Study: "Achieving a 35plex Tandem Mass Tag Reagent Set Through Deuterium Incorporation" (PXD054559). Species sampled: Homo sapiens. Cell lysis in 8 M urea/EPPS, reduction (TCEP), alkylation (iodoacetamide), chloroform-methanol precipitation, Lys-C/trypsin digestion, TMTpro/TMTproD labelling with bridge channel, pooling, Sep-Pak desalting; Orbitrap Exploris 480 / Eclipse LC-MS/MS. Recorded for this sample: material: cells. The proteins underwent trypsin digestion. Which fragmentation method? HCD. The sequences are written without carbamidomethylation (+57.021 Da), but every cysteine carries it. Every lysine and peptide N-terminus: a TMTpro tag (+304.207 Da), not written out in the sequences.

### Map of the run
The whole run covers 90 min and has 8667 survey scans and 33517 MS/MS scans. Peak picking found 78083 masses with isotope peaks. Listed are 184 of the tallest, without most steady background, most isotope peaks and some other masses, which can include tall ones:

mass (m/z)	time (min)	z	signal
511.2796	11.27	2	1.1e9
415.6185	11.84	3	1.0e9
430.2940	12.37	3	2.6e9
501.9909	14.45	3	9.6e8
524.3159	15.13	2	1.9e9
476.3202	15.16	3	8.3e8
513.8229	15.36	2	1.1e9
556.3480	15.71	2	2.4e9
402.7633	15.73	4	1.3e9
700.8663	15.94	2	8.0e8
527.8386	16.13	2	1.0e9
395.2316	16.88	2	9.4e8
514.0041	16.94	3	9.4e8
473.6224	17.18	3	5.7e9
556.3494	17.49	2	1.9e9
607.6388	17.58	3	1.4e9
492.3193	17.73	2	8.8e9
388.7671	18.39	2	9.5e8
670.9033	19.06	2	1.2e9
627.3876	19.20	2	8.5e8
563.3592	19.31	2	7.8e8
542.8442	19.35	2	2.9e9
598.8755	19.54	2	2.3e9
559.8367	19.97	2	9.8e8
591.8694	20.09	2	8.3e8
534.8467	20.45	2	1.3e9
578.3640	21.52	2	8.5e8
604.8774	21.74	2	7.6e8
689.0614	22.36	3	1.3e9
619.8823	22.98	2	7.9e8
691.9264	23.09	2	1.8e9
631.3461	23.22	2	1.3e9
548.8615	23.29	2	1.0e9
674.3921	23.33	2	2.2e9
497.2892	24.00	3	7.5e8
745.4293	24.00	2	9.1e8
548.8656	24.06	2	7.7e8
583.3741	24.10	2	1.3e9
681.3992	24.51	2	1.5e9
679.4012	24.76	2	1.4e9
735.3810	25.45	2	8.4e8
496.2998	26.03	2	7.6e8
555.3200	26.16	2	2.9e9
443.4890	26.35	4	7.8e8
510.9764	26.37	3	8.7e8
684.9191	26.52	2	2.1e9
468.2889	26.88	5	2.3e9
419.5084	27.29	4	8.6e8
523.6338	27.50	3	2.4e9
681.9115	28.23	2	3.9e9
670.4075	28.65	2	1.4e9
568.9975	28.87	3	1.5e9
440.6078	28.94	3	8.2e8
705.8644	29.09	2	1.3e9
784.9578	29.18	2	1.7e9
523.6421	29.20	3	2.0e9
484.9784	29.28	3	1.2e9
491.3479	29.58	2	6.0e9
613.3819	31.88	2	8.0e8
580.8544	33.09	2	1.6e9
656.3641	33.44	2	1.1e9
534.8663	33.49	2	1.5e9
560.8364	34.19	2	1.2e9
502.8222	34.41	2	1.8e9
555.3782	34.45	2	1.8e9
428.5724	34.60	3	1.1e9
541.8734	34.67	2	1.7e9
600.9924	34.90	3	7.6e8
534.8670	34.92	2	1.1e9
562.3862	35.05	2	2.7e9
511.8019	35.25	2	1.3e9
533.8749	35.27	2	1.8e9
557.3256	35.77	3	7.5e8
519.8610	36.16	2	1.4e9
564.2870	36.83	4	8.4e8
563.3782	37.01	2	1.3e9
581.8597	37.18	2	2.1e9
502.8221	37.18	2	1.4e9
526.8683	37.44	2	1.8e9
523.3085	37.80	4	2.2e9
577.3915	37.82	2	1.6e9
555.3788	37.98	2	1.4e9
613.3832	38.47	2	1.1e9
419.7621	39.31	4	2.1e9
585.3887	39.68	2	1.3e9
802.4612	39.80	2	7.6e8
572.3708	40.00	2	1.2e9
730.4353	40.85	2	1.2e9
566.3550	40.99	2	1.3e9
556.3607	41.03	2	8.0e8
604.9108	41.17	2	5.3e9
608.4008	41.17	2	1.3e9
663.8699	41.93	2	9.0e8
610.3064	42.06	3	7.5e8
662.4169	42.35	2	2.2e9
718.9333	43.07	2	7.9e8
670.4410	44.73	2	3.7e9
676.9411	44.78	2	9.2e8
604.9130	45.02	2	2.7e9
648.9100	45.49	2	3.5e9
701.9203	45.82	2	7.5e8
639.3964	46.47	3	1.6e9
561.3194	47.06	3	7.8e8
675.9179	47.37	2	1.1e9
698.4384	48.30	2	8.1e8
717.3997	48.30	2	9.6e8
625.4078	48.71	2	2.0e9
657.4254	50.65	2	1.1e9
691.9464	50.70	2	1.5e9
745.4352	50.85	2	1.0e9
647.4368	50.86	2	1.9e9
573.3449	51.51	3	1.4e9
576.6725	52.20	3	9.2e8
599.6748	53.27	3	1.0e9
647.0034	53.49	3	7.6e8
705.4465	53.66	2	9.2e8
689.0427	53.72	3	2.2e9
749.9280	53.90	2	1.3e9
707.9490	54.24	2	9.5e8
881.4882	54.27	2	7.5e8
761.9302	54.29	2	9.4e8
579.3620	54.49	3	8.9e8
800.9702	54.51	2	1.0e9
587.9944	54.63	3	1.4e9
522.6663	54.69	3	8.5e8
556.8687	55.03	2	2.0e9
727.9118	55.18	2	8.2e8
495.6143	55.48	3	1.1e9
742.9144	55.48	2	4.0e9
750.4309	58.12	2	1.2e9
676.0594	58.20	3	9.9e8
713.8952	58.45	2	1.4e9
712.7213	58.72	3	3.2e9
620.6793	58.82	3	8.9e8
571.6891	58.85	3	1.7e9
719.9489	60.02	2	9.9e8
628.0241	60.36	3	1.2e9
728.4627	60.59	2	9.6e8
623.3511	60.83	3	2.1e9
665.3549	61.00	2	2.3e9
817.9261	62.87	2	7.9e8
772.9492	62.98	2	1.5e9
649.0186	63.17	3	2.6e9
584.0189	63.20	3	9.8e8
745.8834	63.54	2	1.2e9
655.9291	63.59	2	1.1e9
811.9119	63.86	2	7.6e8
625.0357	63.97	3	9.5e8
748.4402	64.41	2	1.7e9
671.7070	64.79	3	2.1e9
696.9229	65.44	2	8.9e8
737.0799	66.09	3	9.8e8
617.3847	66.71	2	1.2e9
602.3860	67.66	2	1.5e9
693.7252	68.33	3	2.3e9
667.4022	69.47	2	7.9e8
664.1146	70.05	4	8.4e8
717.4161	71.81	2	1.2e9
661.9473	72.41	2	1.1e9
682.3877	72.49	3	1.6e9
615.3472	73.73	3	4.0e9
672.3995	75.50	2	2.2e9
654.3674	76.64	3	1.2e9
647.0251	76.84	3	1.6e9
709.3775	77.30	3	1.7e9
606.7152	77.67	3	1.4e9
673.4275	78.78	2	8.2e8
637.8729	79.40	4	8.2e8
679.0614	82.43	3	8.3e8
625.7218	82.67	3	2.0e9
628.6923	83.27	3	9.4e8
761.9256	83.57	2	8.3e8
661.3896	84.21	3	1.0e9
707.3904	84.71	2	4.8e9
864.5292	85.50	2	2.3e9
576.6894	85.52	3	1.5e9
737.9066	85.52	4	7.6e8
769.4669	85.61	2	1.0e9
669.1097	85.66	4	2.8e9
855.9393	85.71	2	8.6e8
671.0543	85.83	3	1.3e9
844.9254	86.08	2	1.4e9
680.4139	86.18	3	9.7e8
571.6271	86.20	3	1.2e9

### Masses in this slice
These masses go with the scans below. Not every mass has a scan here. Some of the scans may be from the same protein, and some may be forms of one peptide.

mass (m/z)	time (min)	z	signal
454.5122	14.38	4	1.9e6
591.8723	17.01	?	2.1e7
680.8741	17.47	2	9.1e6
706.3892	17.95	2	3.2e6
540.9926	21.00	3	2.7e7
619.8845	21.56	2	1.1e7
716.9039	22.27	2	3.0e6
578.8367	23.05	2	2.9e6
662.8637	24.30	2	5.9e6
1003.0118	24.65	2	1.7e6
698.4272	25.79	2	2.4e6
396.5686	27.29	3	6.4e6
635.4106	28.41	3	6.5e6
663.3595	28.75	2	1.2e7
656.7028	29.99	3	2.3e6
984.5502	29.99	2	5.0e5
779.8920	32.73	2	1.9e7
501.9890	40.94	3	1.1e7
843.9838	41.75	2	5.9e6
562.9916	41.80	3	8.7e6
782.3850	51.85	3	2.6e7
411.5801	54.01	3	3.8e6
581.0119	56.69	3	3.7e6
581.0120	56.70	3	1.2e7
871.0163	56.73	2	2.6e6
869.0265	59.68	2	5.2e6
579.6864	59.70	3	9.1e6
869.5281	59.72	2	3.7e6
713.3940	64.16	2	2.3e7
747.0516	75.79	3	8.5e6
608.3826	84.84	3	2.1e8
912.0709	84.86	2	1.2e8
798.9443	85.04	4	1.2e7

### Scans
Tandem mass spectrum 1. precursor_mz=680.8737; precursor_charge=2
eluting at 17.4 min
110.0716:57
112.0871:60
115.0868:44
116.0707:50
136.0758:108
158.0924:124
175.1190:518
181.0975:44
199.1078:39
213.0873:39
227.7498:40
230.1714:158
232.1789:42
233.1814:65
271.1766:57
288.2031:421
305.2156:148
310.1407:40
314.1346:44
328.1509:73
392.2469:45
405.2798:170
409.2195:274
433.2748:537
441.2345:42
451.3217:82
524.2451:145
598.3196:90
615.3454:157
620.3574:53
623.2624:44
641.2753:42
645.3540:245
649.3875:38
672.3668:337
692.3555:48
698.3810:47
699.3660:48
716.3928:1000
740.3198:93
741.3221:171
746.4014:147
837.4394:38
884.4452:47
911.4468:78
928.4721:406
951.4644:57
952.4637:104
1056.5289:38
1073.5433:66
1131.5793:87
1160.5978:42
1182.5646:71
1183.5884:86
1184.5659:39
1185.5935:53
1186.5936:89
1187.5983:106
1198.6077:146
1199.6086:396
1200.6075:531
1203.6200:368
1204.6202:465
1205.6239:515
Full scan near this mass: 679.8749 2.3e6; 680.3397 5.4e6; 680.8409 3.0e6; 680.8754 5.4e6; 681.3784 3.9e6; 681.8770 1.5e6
Proposed sequence: QPDTPTELR
Confidence: almost certain
From: Maleylacetoacetate isomerase (GSTZ1, O43708)
Explained peaks:
mz,ion
175.1190,y(1)
288.2031,y(2)
615.3454,y(5)
716.3928,y(6)
928.4721,y(8)
433.2748,b(1)
645.3540,b(3)
746.4014,b(4)
1073.5433,b(7)
158.0924,y(1)-NH3
271.1766,y(2)-NH3
598.3196,y(5)-NH3
698.3810,y(6)-H2O
699.3660,y(6)-NH3
911.4468,y(8)-NH3
405.2798,a(1)
672.3668,prec-NH3²⁺
181.0975,internal TP-H2O
199.1078,internal TP
213.0873,internal PD
310.1407,internal PTE-H2O
314.1346,internal PDT
328.1509,internal PTE
441.2345,internal PTEL
641.2753,internal PDTPTE
112.0871,imm(R-NH3)
305.2156,tag ion
Probable second peptide in the scan: SIDTDDYAR, charge 2, m/z 680.33; its peaks: y(3) 409.2195, y(4) 524.2451, b(3) 620.3574, y(6) 740.3198, b(6) 951.4644

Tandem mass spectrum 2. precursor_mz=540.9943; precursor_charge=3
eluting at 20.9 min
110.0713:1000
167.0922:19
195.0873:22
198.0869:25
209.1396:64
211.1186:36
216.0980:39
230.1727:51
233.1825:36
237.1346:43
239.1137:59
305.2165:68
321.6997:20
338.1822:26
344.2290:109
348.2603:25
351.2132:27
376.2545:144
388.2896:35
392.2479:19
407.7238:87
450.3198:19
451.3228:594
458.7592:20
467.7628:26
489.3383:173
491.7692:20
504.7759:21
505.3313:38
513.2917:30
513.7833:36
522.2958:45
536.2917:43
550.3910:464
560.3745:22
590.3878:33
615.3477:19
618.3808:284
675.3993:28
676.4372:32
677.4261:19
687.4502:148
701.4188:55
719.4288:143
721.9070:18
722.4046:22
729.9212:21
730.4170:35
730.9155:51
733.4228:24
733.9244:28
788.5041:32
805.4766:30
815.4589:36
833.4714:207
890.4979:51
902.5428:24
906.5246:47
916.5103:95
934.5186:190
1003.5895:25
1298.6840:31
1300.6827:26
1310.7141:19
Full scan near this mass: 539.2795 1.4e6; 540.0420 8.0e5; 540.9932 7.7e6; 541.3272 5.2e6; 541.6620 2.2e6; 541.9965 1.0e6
Proposed sequence: ALETNTHVK
Confidence: highly likely
From: Tropomodulin-3 (TMOD3, Q9NYL9) (or a close relative)
Explained peaks:
mz,ion
451.3228,y(1)
550.3910,y(2)
687.4502,y(3)
344.2290,y(3)²⁺
788.5041,y(4)
902.5428,y(5)
1003.5895,y(6)
376.2545,b(1)
489.3383,b(2)
618.3808,b(3)
719.4288,b(4)
833.4714,b(5)
934.5186,b(6)
536.2917,b(7)²⁺
701.4188,b(4)-H2O
815.4589,b(5)-H2O
916.5103,b(6)-H2O
348.2603,a(1)
590.3878,a(3)
805.4766,a(5)
906.5246,a(6)
198.0869,internal TN-H2O
209.1396,internal HV-CO
211.1186,internal TH-CO
216.0980,internal TN
237.1346,internal HV
239.1137,internal TH
338.1822,internal THV
110.0713,imm(H)
305.2165,tag ion

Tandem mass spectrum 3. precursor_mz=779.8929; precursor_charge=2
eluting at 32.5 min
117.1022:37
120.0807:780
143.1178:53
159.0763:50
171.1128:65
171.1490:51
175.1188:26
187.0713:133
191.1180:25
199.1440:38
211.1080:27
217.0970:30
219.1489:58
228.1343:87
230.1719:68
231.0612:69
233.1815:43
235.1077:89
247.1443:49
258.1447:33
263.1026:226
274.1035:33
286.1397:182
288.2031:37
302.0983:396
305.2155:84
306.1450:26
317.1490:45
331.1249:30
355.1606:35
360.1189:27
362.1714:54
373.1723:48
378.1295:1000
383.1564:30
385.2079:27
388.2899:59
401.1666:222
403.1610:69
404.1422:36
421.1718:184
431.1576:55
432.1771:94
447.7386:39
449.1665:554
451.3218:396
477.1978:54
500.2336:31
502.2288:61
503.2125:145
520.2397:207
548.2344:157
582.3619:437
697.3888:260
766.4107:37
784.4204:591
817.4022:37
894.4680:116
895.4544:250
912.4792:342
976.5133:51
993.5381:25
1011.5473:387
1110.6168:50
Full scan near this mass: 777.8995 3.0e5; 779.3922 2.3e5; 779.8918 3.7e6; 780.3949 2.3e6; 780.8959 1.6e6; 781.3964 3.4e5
Proposed sequence: unknown

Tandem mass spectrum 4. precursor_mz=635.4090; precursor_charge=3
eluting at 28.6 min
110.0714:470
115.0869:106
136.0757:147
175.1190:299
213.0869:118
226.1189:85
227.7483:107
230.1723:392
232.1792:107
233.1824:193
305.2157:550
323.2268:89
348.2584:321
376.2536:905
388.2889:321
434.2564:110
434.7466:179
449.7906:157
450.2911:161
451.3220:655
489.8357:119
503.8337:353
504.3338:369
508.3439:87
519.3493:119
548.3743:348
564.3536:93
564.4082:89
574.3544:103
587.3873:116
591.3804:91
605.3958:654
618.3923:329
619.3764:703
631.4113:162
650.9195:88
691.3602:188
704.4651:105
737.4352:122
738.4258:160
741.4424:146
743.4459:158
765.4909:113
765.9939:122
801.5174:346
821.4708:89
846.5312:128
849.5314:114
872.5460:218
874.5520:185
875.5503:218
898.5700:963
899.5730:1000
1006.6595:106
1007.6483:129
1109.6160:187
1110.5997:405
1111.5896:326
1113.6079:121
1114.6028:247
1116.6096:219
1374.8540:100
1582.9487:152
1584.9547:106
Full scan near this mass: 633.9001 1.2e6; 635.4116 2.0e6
Proposed sequence: APTKPPVGPK
Confidence: almost certain
From: ELL-associated factor 1 (EAF1, Q96JC9)
Explained peaks:
mz,ion
451.3220,y(1)
548.3743,y(2)
605.3958,y(3)
704.4651,y(4)
801.5174,y(5)
898.5700,y(6)
449.7906,y(6)²⁺
376.2536,b(1)
574.3544,b(3)
1006.6595,b(4)
503.8337,b(4)²⁺
587.3873,y(3)-H2O
348.2584,a(1)
631.4113,internal PTK
305.2157,tag ion
450.2911,y(6)²⁺ 13C
504.3338,b(4)²⁺ 13C
899.5730,y(6) 13C

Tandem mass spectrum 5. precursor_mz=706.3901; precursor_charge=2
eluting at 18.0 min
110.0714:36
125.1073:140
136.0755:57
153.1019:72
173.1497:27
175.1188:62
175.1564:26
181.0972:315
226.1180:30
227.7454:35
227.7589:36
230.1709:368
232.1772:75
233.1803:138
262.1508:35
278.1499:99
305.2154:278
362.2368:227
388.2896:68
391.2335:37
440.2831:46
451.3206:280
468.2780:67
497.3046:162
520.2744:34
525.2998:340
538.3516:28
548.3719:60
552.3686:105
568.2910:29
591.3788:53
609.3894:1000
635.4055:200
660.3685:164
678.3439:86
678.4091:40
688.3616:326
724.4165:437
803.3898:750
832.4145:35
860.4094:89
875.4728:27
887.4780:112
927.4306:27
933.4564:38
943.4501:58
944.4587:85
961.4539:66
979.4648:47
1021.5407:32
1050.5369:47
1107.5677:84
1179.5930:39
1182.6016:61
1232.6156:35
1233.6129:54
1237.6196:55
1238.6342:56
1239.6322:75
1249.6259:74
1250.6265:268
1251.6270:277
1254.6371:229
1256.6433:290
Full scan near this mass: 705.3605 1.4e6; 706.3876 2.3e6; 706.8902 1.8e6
Proposed sequence: GYYN(+0.98)GTK
Confidence: almost certain
From: Peptidyl-prolyl cis-trans isomerase-like 1 (PPIL1, Q9Y3C6)
Explained peaks:
mz,ion
451.3206,y(1)
552.3686,y(2)
609.3894,y(3)
724.4165,y(4)
887.4780,y(5)
1050.5369,y(6)
362.2368,b(1)
525.2998,b(2)
688.3616,b(3)
803.3898,b(4)
860.4094,b(5)
961.4539,b(6)
591.3788,y(3)-H2O
943.4501,b(6)-H2O
497.3046,a(2)
660.3685,a(3)
832.4145,a(5)
136.0755,imm(Y)
305.2154,tag ion

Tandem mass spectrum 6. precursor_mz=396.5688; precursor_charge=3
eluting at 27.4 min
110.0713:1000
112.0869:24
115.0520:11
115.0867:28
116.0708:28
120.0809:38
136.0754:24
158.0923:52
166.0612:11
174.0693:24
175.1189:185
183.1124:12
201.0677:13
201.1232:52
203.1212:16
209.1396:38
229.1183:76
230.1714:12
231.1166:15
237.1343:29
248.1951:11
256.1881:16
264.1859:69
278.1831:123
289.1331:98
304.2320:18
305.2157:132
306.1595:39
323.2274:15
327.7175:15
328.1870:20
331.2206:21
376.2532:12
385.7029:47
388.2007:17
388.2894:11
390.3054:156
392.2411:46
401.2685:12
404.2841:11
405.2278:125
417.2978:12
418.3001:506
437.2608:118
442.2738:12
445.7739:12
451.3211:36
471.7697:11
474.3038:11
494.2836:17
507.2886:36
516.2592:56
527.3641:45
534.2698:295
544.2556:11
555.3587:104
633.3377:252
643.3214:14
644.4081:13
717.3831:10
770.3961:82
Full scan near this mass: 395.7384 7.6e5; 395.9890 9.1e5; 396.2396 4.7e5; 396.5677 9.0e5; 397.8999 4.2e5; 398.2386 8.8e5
Proposed sequence: LHVEVMR
Confidence: almost certain
From: Kinesin-like protein KIF13B (KIF13B, Q9NQT8) (or a close relative)
Explained peaks:
mz,ion
175.1189,y(1)
306.1595,y(2)
405.2278,y(3)
203.1212,y(3)²⁺
534.2698,y(4)
633.3377,y(5)
770.3961,y(6)
385.7029,y(6)²⁺
418.3001,b(1)
555.3587,b(2)
278.1831,b(2)²⁺
327.7175,b(3)²⁺
392.2411,b(4)²⁺
507.2886,b(6)²⁺
158.0923,y(1)-NH3
289.1331,y(2)-NH3
388.2007,y(3)-NH3
516.2592,y(4)-H2O
390.3054,a(1)
527.3641,a(2)
201.1232,internal VE-CO
209.1396,internal HV-CO
229.1183,internal VE
231.1166,internal VM
237.1343,internal HV
328.1870,internal VEV
110.0713,imm(H)
112.0869,imm(R-NH3)
305.2157,tag ion

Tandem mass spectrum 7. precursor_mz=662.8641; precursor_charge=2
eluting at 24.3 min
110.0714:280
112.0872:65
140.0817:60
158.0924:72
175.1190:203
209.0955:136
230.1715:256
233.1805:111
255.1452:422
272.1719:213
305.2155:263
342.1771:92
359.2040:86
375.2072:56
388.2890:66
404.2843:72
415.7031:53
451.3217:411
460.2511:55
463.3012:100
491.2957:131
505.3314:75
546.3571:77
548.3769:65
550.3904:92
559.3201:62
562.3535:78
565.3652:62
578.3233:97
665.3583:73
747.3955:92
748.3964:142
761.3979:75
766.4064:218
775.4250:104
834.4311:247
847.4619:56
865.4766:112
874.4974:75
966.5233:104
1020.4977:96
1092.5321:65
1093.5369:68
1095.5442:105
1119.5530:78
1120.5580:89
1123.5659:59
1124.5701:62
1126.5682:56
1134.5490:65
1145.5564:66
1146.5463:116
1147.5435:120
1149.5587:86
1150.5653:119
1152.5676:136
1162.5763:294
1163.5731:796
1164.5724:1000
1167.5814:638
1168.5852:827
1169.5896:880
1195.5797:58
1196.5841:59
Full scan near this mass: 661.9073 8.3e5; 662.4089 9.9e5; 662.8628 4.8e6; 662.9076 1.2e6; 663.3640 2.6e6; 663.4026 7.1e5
Proposed sequence: WSSTVTSPR
Confidence: almost certain
From: Serine/threonine-protein kinase VRK3 (VRK3, Q8IV63)
Explained peaks:
mz,ion
175.1190,y(1)
272.1719,y(2)
359.2040,y(3)
460.2511,y(4)
559.3201,y(5)
747.3955,y(7)
834.4311,y(8)
491.2957,b(1)
578.3233,b(2)
665.3583,b(3)
766.4064,b(4)
865.4766,b(5)
966.5233,b(6)
158.0924,y(1)-NH3
255.1452,y(2)-NH3
342.1771,y(3)-NH3
748.3964,b(4)-H2O
847.4619,b(5)-H2O
463.3012,a(1)
112.0872,imm(R-NH3)
305.2155,tag ion

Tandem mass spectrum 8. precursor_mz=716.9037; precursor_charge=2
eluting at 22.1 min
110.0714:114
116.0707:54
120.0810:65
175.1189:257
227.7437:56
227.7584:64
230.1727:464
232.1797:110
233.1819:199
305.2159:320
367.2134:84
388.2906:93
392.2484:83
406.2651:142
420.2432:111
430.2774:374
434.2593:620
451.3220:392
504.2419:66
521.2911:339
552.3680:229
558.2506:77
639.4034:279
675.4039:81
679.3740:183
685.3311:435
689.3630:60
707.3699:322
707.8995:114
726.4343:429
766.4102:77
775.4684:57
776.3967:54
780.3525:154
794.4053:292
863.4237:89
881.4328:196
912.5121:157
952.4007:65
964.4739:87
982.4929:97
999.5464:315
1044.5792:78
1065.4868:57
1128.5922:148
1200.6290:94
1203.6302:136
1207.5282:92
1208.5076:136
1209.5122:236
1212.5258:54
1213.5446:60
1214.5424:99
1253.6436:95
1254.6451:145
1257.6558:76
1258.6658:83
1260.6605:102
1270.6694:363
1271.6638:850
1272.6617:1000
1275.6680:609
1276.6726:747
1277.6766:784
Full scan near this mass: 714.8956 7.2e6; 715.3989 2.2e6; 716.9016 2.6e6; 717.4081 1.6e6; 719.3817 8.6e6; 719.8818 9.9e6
Proposed sequence: ESWSSTK
Confidence: almost certain
From: Pre-mRNA cleavage complex 2 protein Pcf11 (PCF11, O94913)
Explained peaks:
mz,ion
451.3220,y(1)
552.3680,y(2)
639.4034,y(3)
726.4343,y(4)
912.5121,y(5)
999.5464,y(6)
434.2593,b(1)
521.2911,b(2)
707.3699,b(3)
794.4053,b(4)
881.4328,b(5)
982.4929,b(6)
689.3630,b(3)-H2O
776.3967,b(4)-H2O
863.4237,b(5)-H2O
964.4739,b(6)-H2O
406.2651,a(1)
679.3740,a(3)
766.4102,a(4)
707.8995,prec-H2O²⁺
305.2159,tag ion

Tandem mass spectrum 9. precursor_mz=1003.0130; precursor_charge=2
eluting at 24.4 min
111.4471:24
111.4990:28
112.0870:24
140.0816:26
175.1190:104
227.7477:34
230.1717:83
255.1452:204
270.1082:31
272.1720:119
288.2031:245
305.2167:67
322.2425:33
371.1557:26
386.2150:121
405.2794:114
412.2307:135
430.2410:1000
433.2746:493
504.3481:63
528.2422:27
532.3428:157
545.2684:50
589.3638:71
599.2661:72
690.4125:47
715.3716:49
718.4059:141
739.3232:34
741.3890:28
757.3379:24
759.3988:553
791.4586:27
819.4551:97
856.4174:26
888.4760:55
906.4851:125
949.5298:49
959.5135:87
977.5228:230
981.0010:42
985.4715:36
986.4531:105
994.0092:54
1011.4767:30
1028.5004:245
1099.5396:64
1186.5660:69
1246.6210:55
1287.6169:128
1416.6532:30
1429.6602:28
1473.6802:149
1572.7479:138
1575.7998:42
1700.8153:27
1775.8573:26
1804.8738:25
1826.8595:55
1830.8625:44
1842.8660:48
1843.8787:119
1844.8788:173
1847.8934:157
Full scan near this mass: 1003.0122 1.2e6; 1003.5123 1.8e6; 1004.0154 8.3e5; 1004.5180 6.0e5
Proposed sequence: QVGETSAPGDTLDGTPR
Confidence: almost certain
From: Rho guanine nucleotide exchange factor 12 (ARHGEF12, Q9NZN5)
Explained peaks:
mz,ion
175.1190,y(1)
272.1720,y(2)
430.2410,y(4)
545.2684,y(5)
759.3988,y(7)
1028.5004,y(10)
1099.5396,y(11)
1186.5660,y(12)
1287.6169,y(13)
1416.6532,y(14)
1473.6802,y(15)
1572.7479,y(16)
433.2746,b(1)
532.3428,b(2)
589.3638,b(3)
718.4059,b(4)
819.4551,b(5)
906.4851,b(6)
977.5228,b(7)
1246.6210,b(10)
255.1452,y(2)-NH3
412.2307,y(4)-H2O
528.2422,y(5)-NH3
741.3890,y(7)-H2O
856.4174,y(8)-H2O
1011.4767,y(10)-NH3
888.4760,b(6)-H2O
959.5135,b(7)-H2O
405.2794,a(1)
504.3481,a(2)
690.4125,a(4)
791.4586,a(5)
949.5298,a(7)
994.0092,prec-H2O²⁺
270.1082,internal PGD
371.1557,internal PGDT
599.2661,internal PGDTLD
112.0870,imm(R-NH3)
305.2167,tag ion

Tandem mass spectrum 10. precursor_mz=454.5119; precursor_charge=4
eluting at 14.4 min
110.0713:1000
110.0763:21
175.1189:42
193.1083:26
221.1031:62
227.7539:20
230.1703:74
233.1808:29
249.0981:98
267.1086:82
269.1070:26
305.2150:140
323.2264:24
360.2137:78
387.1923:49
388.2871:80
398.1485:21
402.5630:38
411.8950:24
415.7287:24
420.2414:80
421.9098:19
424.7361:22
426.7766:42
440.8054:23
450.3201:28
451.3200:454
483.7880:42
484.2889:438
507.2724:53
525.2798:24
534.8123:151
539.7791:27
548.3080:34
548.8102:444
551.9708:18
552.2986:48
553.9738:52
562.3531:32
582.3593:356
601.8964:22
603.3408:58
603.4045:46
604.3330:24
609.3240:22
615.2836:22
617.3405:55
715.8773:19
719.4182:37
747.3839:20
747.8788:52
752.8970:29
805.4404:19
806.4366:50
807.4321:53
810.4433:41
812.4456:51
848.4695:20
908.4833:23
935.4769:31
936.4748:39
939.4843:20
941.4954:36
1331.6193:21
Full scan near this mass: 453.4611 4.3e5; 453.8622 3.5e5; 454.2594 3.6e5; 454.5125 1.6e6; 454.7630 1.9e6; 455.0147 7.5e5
Proposed sequence: DKDEHMK
Confidence: almost certain
From: Pre-mRNA cleavage complex 2 protein Pcf11 (PCF11, O94913)
Explained peaks:
mz,ion
451.3200,y(1)
582.3593,y(2)
719.4182,y(3)
360.2137,y(3)²⁺
848.4695,y(4)
424.7361,y(4)²⁺
420.2414,b(1)
426.7766,b(2)²⁺
484.2889,b(3)²⁺
548.8102,b(4)²⁺
617.3405,b(5)²⁺
411.8950,b(5)³⁺
415.7287,y(4)-H2O²⁺
249.0981,internal EH-H2O
267.1086,internal EH
269.1070,internal HM
398.1485,internal EHM
110.0713,imm(H)
305.2150,tag ion

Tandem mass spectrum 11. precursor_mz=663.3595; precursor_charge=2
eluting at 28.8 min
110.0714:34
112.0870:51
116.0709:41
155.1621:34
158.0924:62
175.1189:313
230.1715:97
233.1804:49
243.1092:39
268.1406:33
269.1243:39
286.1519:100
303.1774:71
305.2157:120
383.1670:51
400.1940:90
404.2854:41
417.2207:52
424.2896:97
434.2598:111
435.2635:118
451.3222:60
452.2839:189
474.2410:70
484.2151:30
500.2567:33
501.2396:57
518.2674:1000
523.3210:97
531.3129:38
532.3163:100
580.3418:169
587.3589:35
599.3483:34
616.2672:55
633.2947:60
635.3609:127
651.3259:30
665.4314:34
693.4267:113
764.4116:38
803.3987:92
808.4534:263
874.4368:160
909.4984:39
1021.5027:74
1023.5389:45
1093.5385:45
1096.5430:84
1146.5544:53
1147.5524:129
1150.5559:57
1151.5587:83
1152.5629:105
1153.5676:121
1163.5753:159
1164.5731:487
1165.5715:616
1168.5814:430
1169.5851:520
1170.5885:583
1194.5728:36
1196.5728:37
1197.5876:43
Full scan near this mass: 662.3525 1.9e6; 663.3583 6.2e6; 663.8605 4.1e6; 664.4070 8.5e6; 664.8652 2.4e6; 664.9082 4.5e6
Proposed sequence: FAGLDTNQR
Confidence: almost certain
From: Pre-mRNA cleavage complex 2 protein Pcf11 (PCF11, O94913)
Explained peaks:
mz,ion
175.1189,y(1)
303.1774,y(2)
417.2207,y(3)
518.2674,y(4)
633.2947,y(5)
803.3987,y(7)
874.4368,y(8)
452.2839,b(1)
523.3210,b(2)
580.3418,b(3)
693.4267,b(4)
808.4534,b(5)
909.4984,b(6)
1023.5389,b(7)
158.0924,y(1)-NH3
286.1519,y(2)-NH3
400.1940,y(3)-NH3
500.2567,y(4)-H2O
501.2396,y(4)-NH3
616.2672,y(5)-NH3
424.2896,a(1)
665.4314,a(4)
112.0870,imm(R-NH3)
305.2157,tag ion

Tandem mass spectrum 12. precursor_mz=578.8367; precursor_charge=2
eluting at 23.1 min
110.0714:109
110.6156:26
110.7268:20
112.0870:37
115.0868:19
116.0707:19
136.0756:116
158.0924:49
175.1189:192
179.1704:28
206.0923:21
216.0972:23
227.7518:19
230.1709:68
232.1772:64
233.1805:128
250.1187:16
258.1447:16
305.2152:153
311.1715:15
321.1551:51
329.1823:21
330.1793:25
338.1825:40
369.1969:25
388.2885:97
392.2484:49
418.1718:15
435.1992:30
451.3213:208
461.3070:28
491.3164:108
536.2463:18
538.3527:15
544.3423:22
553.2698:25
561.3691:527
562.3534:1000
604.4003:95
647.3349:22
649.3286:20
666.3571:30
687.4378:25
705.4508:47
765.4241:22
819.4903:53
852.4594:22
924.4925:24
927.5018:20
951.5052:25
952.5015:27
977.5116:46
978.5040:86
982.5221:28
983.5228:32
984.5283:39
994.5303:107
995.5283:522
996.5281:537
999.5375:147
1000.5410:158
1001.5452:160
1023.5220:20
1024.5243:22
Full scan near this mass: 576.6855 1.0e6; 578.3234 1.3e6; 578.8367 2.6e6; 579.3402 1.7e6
Proposed sequence: SVLTNYR
Confidence: almost certain
From: Nucleotide sugar transporter SLC35D1 (SLC35D1, Q9NTN3)
Explained peaks:
mz,ion
175.1189,y(1)
338.1825,y(2)
553.2698,y(4)
666.3571,y(5)
765.4241,y(6)
392.2484,b(1)
491.3164,b(2)
604.4003,b(3)
705.4508,b(4)
819.4903,b(5)
158.0924,y(1)-NH3
321.1551,y(2)-NH3
435.1992,y(3)-NH3
536.2463,y(4)-NH3
649.3286,y(5)-NH3
687.4378,b(4)-H2O
112.0870,imm(R-NH3)
136.0756,imm(Y)
305.2152,tag ion

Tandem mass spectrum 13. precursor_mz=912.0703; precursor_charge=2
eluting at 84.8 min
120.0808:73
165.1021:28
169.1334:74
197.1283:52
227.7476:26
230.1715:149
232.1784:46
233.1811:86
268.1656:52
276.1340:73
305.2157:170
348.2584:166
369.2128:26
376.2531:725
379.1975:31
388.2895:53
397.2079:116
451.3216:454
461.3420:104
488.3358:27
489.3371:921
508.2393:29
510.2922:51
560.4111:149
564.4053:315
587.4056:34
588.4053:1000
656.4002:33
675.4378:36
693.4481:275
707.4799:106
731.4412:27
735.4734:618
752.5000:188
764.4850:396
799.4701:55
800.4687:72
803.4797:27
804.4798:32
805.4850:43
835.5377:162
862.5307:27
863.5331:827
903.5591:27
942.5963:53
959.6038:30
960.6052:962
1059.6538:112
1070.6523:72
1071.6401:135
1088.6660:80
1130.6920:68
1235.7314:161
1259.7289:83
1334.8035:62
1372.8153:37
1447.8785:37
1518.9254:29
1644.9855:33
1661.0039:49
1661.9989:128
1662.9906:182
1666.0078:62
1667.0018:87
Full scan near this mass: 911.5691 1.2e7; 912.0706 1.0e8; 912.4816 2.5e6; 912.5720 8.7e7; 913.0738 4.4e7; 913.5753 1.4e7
Proposed sequence: ALVFQPVAELK
Confidence: almost certain
From: ATP-dependent 6-phosphofructokinase, muscle type (PFKM, P08237)
Explained peaks:
mz,ion
451.3216,y(1)
564.4053,y(2)
693.4481,y(3)
764.4850,y(4)
960.6052,y(6)
1088.6660,y(7)
1235.7314,y(8)
1334.8035,y(9)
1447.8785,y(10)
376.2531,b(1)
489.3371,b(2)
588.4053,b(3)
735.4734,b(4)
863.5331,b(5)
1059.6538,b(7)
1130.6920,b(8)
1259.7289,b(9)
1372.8153,b(10)
675.4378,y(3)-H2O
942.5963,y(6)-H2O
1070.6523,y(7)-H2O
1071.6401,y(7)-NH3
348.2584,a(1)
461.3420,a(2)
560.4111,a(3)
707.4799,a(4)
835.5377,a(5)
903.5591,prec-NH3²⁺
169.1334,internal PV-CO
197.1283,internal PV
268.1656,internal PVA
276.1340,internal FQ
397.2079,internal PVAE
510.2922,internal PVAEL
120.0808,imm(F)
305.2157,tag ion

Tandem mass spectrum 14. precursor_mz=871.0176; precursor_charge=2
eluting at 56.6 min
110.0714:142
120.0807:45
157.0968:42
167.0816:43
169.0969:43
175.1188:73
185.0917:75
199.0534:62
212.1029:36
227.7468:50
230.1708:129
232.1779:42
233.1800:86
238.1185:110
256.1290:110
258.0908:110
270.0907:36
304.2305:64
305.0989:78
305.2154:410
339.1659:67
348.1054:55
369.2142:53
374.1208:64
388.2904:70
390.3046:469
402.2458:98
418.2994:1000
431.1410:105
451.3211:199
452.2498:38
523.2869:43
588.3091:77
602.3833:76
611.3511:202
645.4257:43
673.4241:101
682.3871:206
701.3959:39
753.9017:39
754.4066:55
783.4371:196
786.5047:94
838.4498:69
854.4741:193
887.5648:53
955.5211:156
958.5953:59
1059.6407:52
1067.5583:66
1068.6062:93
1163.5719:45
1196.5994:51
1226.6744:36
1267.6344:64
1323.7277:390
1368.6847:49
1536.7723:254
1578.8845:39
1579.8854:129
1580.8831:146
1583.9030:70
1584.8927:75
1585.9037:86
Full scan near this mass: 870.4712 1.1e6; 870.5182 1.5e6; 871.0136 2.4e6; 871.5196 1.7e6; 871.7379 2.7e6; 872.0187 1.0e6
Proposed sequence: LPSALTATACK
Confidence: almost certain
From: La-related protein 4B (LARP4B, Q92615)
Explained peaks:
mz,ion
451.3211,y(1)
611.3511,y(2)
682.3871,y(3)
783.4371,y(4)
854.4741,y(5)
955.5211,y(6)
1068.6062,y(7)
1226.6744,y(9)
1323.7277,y(10)
418.2994,b(1)
602.3833,b(3)
673.4241,b(4)
786.5047,b(5)
958.5953,b(7)
1059.6407,b(8)
390.3046,a(1)
645.4257,a(4)
157.0968,internal PS-CO
167.0816,internal PS-H2O
185.0917,internal PS
238.1185,internal PSA-H2O
256.1290,internal PSA
369.2142,internal PSAL
305.2154,tag ion

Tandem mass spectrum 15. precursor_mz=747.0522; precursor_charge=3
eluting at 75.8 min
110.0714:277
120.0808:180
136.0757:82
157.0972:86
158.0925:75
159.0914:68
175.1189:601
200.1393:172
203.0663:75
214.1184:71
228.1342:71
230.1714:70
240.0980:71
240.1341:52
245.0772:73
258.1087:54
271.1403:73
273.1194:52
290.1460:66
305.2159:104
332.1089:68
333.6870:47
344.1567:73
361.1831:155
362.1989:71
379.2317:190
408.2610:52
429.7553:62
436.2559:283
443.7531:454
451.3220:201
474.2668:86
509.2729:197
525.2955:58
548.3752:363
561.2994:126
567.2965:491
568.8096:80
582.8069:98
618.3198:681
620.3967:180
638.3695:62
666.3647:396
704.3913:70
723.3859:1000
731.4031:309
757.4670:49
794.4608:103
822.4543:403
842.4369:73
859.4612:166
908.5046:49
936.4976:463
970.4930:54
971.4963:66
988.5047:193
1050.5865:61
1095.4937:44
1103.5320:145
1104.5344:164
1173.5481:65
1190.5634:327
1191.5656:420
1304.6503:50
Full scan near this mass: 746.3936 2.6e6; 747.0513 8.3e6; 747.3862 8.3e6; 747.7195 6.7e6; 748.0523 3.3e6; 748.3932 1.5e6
Proposed sequence: MMVGVNISDEQLGSIADR
Confidence: almost certain
From: Calcineurin B homologous protein 1 (CHP1, Q99653)
Explained peaks:
mz,ion
175.1189,y(1)
290.1460,y(2)
361.1831,y(3)
474.2668,y(4)
561.2994,y(5)
618.3198,y(6)
731.4031,y(7)
859.4612,y(8)
988.5047,y(9)
1103.5320,y(10)
1190.5634,y(11)
436.2559,b(1)
567.2965,b(2)
666.3647,b(3)
723.3859,b(4)
822.4543,b(5)
936.4976,b(6)
158.0925,y(1)-NH3
273.1194,y(2)-NH3
344.1567,y(3)-NH3
842.4369,y(8)-NH3
970.4930,y(9)-H2O
1173.5481,y(11)-NH3
408.2610,a(1)
638.3695,a(3)
794.4608,a(5)
908.5046,a(6)
157.0972,internal VG
200.1393,internal NI-CO
203.0663,internal SD
214.1184,internal VN
228.1342,internal NI
240.0980,internal EQ-H2O
245.0772,internal DE
258.1087,internal EQ
271.1403,internal GVN
332.1089,internal SDE
305.2159,tag ion
971.4963,y(9)-H2O 13C
1104.5344,y(10) 13C
1191.5656,y(11) 13C

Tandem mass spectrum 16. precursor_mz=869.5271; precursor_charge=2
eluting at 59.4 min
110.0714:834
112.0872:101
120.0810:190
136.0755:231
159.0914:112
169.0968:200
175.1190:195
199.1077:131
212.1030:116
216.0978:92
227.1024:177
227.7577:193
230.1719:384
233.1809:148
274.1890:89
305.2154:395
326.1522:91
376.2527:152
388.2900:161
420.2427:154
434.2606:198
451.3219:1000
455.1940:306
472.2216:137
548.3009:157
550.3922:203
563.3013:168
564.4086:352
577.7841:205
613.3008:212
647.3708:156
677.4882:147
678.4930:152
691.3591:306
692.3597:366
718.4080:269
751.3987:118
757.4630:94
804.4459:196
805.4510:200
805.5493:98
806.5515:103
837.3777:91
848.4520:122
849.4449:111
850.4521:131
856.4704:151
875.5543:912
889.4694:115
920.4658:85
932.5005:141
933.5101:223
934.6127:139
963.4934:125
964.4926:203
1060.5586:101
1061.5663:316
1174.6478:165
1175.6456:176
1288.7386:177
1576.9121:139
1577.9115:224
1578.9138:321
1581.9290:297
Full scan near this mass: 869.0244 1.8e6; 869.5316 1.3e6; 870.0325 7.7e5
Proposed sequence: EEQLQQILK as its M+1 isotope
Confidence: almost certain
From: CDK-activating kinase assembly factor MAT1 (MNAT1, P51948)
Explained peaks:
mz,ion
451.3219,y(1)
564.4086,y(2)
677.4882,y(3)
805.5493,y(4)
434.2606,b(1)
563.3013,b(2)
691.3591,b(3)
804.4459,b(4)
932.5005,b(5)
1060.5586,b(6)
305.2154,tag ion
678.4930,y(3) 13C
692.3597,b(3) 13C
805.4510,b(4) 13C
806.5515,y(4) 13C
933.5101,b(5) 13C
1061.5663,b(6) 13C

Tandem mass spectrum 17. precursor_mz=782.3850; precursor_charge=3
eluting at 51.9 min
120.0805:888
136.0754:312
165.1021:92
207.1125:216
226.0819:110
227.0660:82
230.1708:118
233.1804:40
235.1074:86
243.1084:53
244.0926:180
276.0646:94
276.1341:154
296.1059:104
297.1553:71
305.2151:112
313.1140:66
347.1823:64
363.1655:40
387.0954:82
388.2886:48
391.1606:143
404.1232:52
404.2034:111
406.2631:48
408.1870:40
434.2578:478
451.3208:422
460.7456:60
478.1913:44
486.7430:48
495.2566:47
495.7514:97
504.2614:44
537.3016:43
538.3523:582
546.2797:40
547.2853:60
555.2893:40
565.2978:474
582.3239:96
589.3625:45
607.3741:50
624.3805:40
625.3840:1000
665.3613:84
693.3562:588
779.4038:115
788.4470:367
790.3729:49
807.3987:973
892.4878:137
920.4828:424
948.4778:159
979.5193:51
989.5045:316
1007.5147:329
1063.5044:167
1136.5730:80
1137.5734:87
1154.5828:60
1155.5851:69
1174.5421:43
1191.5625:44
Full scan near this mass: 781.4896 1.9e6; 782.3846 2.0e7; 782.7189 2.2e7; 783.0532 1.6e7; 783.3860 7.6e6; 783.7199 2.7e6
Proposed sequence: EMQNLSFQDCYSSK
Confidence: almost certain
From: Enoyl-CoA hydratase, mitochondrial (ECHS1, P30084)
Explained peaks:
mz,ion
451.3208,y(1)
538.3523,y(2)
625.3840,y(3)
788.4470,y(4)
948.4778,y(5)
1063.5044,y(6)
1191.5625,y(7)
434.2578,b(1)
565.2978,b(2)
693.3562,b(3)
807.3987,b(4)
920.4828,b(5)
1007.5147,b(6)
1154.5828,b(7)
607.3741,y(3)-H2O
1174.5421,y(7)-NH3
547.2853,b(2)-H2O
790.3729,b(4)-NH3
989.5045,b(6)-H2O
1136.5730,b(7)-H2O
406.2631,a(1)
537.3016,a(2)
665.3613,a(3)
779.4038,a(4)
892.4878,a(5)
979.5193,a(6)
207.1125,internal SF-CO
235.1074,internal SF
243.1084,internal QN
244.0926,internal QD
276.0646,internal DC
276.1341,internal FQ
363.1655,internal SFQ
391.1606,internal FQD
404.1232,internal QDC
478.1913,internal SFQD
120.0805,imm(F)
136.0754,imm(Y)
305.2151,tag ion
1137.5734,b(7)-H2O 13C
1155.5851,b(7) 13C

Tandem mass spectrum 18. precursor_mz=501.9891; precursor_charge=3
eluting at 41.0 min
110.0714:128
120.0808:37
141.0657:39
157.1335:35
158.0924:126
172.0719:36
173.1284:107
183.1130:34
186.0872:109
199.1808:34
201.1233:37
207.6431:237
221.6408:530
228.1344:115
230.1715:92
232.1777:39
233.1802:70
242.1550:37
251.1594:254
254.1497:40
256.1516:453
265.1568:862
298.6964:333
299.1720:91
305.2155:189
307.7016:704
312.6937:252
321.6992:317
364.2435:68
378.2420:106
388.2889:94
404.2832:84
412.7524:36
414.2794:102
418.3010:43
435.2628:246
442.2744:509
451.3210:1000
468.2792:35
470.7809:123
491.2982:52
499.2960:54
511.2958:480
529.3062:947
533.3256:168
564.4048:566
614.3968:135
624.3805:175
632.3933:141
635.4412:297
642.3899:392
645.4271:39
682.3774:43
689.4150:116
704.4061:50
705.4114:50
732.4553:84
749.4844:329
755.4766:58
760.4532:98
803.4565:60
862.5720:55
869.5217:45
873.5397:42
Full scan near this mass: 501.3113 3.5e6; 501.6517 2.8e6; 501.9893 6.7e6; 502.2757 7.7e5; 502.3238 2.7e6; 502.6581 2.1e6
Proposed sequence: HSIINALK
Confidence: almost certain
From: Leucine-rich repeat-containing protein 45 (LRRC45, Q96CN5)
Explained peaks:
mz,ion
451.3210,y(1)
564.4048,y(2)
635.4412,y(3)
749.4844,y(4)
862.5720,y(5)
442.2744,b(1)
221.6408,b(1)²⁺
529.3062,b(2)
265.1568,b(2)²⁺
642.3899,b(3)
321.6992,b(3)²⁺
755.4766,b(4)
378.2420,b(4)²⁺
869.5217,b(5)
435.2628,b(5)²⁺
470.7809,b(6)²⁺
732.4553,y(4)-NH3
511.2958,b(2)-H2O
256.1516,b(2)-H2O²⁺
624.3805,b(3)-H2O
312.6937,b(3)-H2O²⁺
414.2794,a(1)
614.3968,a(3)
158.0924,internal NA-CO
173.1284,internal SI-CO
183.1130,internal SI-H2O
186.0872,internal NA
201.1233,internal SI
228.1344,internal IN
299.1720,internal INA
110.0714,imm(H)
305.2155,tag ion

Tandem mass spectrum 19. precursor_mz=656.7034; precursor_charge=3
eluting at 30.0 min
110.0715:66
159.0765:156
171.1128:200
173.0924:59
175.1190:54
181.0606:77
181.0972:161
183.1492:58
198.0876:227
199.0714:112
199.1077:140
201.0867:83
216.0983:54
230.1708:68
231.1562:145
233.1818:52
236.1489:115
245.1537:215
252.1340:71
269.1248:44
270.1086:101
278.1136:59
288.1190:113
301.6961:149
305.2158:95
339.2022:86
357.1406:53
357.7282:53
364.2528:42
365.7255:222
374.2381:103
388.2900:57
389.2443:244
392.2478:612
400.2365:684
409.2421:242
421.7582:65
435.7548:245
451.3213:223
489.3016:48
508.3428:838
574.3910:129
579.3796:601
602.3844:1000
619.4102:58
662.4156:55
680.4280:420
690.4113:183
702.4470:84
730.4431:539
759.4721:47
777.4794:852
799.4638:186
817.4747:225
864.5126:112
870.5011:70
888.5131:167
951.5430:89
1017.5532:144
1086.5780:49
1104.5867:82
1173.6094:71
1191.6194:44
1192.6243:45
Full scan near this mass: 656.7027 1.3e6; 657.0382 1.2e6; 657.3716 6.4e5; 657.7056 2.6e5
Proposed sequence: SPLQSAESSPTAGK
Confidence: almost certain
From: Testis-expressed protein 2 (TEX2, Q8IWB9)
Explained peaks:
mz,ion
451.3213,y(1)
508.3428,y(2)
579.3796,y(3)
680.4280,y(4)
777.4794,y(5)
389.2443,y(5)²⁺
864.5126,y(6)
951.5430,y(7)
392.2478,b(1)
489.3016,b(2)
602.3844,b(3)
730.4431,b(4)
817.4747,b(5)
888.5131,b(6)
1017.5532,b(7)
1104.5867,b(8)
1191.6194,b(9)
662.4156,y(4)-H2O
759.4721,y(5)-H2O
799.4638,b(5)-H2O
870.5011,b(6)-H2O
1086.5780,b(8)-H2O
1173.6094,b(9)-H2O
364.2528,a(1)
574.3910,a(3)
702.4470,a(4)
159.0765,internal SA
171.1128,internal PT-CO
173.0924,internal TA
181.0972,internal PT-H2O
198.0876,internal QS-H2O
199.1077,internal PT
201.0867,internal AE
216.0983,internal QS
270.1086,internal SAE-H2O
288.1190,internal SAE
339.2022,internal PLQ
305.2158,tag ion
1192.6243,b(9) 13C

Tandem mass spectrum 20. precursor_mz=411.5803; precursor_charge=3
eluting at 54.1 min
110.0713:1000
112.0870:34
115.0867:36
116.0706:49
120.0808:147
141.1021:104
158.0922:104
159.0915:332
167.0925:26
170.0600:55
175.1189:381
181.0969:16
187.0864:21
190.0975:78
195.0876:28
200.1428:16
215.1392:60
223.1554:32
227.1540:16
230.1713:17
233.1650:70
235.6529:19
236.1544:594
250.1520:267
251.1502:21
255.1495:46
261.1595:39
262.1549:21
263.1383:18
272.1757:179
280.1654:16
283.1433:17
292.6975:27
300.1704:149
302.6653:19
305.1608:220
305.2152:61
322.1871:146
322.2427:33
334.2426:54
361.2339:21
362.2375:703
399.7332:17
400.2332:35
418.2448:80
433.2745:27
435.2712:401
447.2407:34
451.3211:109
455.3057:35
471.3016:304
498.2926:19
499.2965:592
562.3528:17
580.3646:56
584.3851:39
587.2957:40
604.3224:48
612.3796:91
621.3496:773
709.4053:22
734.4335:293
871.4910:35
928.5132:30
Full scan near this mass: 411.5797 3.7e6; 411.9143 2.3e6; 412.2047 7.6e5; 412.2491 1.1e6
Proposed sequence: GHLWLFR
Confidence: almost certain
From: von Hippel-Lindau disease tumor suppressor (VHL, P40337)
Explained peaks:
mz,ion
175.1189,y(1)
322.1871,y(2)
435.2712,y(3)
621.3496,y(4)
734.4335,y(5)
871.4910,y(6)
362.2375,b(1)
499.2965,b(2)
250.1520,b(2)²⁺
612.3796,b(3)
399.7332,b(4)²⁺
158.0922,y(1)-NH3
305.1608,y(2)-NH3
418.2448,y(3)-NH3
604.3224,y(4)-NH3
302.6653,y(4)-NH3²⁺
334.2426,a(1)
471.3016,a(2)
584.3851,a(3)
223.1554,internal HL-CO
233.1650,internal LF-CO
251.1502,internal HL
261.1595,internal LF
272.1757,internal LW-CO
300.1704,internal LW
447.2407,internal WLF
110.0713,imm(H)
112.0870,imm(R-NH3)
120.0808,imm(F)
159.0915,imm(W)
305.2152,tag ion

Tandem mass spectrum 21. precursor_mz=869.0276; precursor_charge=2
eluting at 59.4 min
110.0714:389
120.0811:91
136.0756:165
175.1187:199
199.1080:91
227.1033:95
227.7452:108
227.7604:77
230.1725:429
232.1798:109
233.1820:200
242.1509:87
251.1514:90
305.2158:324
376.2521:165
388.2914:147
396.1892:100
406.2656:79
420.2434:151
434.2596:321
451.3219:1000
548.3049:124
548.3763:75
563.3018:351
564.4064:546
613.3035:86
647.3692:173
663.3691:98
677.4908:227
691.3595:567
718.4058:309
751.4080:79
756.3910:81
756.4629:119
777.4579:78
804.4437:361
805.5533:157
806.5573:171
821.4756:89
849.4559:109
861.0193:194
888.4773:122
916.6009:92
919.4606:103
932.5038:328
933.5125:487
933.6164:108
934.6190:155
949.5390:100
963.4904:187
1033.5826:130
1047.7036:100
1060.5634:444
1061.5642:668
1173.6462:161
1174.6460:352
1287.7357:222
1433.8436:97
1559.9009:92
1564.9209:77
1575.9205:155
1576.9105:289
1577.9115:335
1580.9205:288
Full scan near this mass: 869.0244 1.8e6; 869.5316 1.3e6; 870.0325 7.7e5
Proposed sequence: EEQLQQILK
Confidence: almost certain
From: CDK-activating kinase assembly factor MAT1 (MNAT1, P51948)
Explained peaks:
mz,ion
451.3219,y(1)
564.4064,y(2)
677.4908,y(3)
805.5533,y(4)
933.6164,y(5)
434.2596,b(1)
563.3018,b(2)
691.3595,b(3)
804.4437,b(4)
932.5038,b(5)
1060.5634,b(6)
1173.6462,b(7)
406.2656,a(1)
663.3691,a(3)
305.2158,tag ion

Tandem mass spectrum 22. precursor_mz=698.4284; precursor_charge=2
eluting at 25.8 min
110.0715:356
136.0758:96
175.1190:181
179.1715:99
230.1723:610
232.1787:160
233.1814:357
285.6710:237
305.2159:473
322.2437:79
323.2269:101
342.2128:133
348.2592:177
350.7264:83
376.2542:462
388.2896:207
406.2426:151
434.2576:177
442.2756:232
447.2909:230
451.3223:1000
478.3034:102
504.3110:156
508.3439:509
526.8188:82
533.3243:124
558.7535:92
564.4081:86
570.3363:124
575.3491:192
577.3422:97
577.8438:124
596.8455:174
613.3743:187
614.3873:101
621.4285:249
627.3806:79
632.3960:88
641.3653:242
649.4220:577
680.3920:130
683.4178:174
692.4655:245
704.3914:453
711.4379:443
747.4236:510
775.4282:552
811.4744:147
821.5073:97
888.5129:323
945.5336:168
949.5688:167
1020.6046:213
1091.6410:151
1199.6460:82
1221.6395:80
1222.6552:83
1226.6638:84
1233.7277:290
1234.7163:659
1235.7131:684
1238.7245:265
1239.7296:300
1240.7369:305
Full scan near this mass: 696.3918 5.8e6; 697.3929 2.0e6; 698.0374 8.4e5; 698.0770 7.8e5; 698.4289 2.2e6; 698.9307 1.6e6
Proposed sequence: AAGAEALGK
Confidence: almost certain
From: Leucine-rich repeat-containing protein 45 (LRRC45, Q96CN5)
Explained peaks:
mz,ion
451.3223,y(1)
508.3439,y(2)
621.4285,y(3)
692.4655,y(4)
821.5073,y(5)
949.5688,y(7)
1020.6046,y(8)
376.2542,b(1)
447.2909,b(2)
504.3110,b(3)
575.3491,b(4)
704.3914,b(5)
775.4282,b(6)
888.5129,b(7)
945.5336,b(8)
348.2592,a(1)
305.2159,tag ion

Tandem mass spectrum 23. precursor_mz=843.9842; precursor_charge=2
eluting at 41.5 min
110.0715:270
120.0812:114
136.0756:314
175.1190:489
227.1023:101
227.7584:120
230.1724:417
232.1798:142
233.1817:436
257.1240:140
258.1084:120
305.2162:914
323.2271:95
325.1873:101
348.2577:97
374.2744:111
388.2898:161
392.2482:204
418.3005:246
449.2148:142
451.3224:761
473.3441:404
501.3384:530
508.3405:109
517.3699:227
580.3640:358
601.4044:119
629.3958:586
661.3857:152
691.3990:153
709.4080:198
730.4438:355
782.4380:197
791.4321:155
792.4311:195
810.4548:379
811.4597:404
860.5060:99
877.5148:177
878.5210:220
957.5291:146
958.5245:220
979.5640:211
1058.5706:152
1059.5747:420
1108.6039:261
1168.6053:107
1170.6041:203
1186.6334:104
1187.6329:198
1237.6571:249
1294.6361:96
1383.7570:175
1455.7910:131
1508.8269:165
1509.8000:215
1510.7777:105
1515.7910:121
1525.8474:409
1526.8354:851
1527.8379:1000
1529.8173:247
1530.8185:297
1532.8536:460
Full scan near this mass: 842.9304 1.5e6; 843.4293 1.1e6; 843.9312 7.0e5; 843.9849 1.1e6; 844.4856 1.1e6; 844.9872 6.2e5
Proposed sequence: PVQTFTEEK
Confidence: almost certain
From: Tropomodulin-3 (TMOD3, Q9NYL9)
Explained peaks:
mz,ion
451.3224,y(1)
580.3640,y(2)
709.4080,y(3)
810.4548,y(4)
957.5291,y(5)
1058.5706,y(6)
1186.6334,y(7)
501.3384,b(2)
629.3958,b(3)
730.4438,b(4)
877.5148,b(5)
691.3990,y(3)-H2O
374.2744,a(1)
473.3441,a(2)
601.4044,a(3)
120.0812,imm(F)
305.2162,tag ion

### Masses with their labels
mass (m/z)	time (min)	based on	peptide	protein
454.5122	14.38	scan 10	DKDEHMK	PCF11
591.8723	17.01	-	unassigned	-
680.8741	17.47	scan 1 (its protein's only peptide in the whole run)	QPDTPTELR	GSTZ1 (rests on one peptide)
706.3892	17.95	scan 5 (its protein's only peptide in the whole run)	GYYN(+0.98)GTK	PPIL1 (rests on one peptide)
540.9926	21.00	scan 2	ALETNTHVK	TMOD3 (or a close relative)
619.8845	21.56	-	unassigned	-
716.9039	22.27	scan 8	ESWSSTK	PCF11
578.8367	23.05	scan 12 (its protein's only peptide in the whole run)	SVLTNYR	SLC35D1 (rests on one peptide)
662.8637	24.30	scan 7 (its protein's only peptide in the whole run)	WSSTVTSPR	VRK3 (rests on one peptide)
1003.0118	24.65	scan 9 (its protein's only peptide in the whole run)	QVGETSAPGDTLDGTPR	ARHGEF12 (rests on one peptide)
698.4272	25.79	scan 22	AAGAEALGK	LRRC45
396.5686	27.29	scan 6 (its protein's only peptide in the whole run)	LHVEVMR	KIF13B (or a close relative) (rests on one peptide)
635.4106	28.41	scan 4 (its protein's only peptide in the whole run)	APTKPPVGPK	EAF1 (rests on one peptide)
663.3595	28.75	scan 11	FAGLDTNQR	PCF11
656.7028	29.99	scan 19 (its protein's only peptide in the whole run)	SPLQSAESSPTAGK	TEX2 (rests on one peptide)
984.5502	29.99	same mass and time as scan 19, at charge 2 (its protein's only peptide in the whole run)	SPLQSAESSPTAGK	TEX2 (rests on one peptide)
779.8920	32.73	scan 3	unassigned	-
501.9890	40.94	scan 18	HSIINALK	LRRC45
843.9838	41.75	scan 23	PVQTFTEEK	TMOD3
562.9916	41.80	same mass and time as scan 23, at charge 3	PVQTFTEEK	TMOD3
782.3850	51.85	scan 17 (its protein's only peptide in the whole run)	EMQNLSFQDCYSSK	ECHS1 (rests on one peptide)
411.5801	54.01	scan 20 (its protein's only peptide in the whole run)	GHLWLFR	VHL (rests on one peptide)
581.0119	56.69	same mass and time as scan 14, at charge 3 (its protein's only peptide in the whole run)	LPSALTATACK	LARP4B (rests on one peptide)
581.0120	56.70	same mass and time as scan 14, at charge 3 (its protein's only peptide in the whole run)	LPSALTATACK	LARP4B (rests on one peptide)
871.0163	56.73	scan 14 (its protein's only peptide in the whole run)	LPSALTATACK	LARP4B (rests on one peptide)
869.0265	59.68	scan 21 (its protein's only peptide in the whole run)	EEQLQQILK	MNAT1 (rests on one peptide)
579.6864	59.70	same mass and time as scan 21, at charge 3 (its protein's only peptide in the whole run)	EEQLQQILK	MNAT1 (rests on one peptide)
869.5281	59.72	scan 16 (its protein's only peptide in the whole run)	EEQLQQILK as its M+1 isotope	MNAT1 (rests on one peptide)
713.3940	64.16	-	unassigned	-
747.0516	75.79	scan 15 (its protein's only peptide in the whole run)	MMVGVNISDEQLGSIADR	CHP1 (rests on one peptide)
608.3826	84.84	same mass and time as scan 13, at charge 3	ALVFQPVAELK	PFKM
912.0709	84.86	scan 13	ALVFQPVAELK	PFKM
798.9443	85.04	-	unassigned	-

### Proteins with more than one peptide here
- Scans 2 and 23: 2 peptides of Tropomodulin-3 (TMOD3, Q9NYL9). These scans cover residues 104-112 and 222-230 of its 352 residues. 1 of the peptides could also come from a close relative.
- Scans 8, 10 and 11: 3 peptides of Pre-mRNA cleavage complex 2 protein Pcf11 (PCF11, O94913). These scans cover residues 430-436, 623-629 and 733-741 of its 1555 residues.
- Scans 18 and 22: 2 peptides of Leucine-rich repeat-containing protein 45 (LRRC45, Q96CN5). These scans cover residues 100-108 and 295-302 of its 670 residues.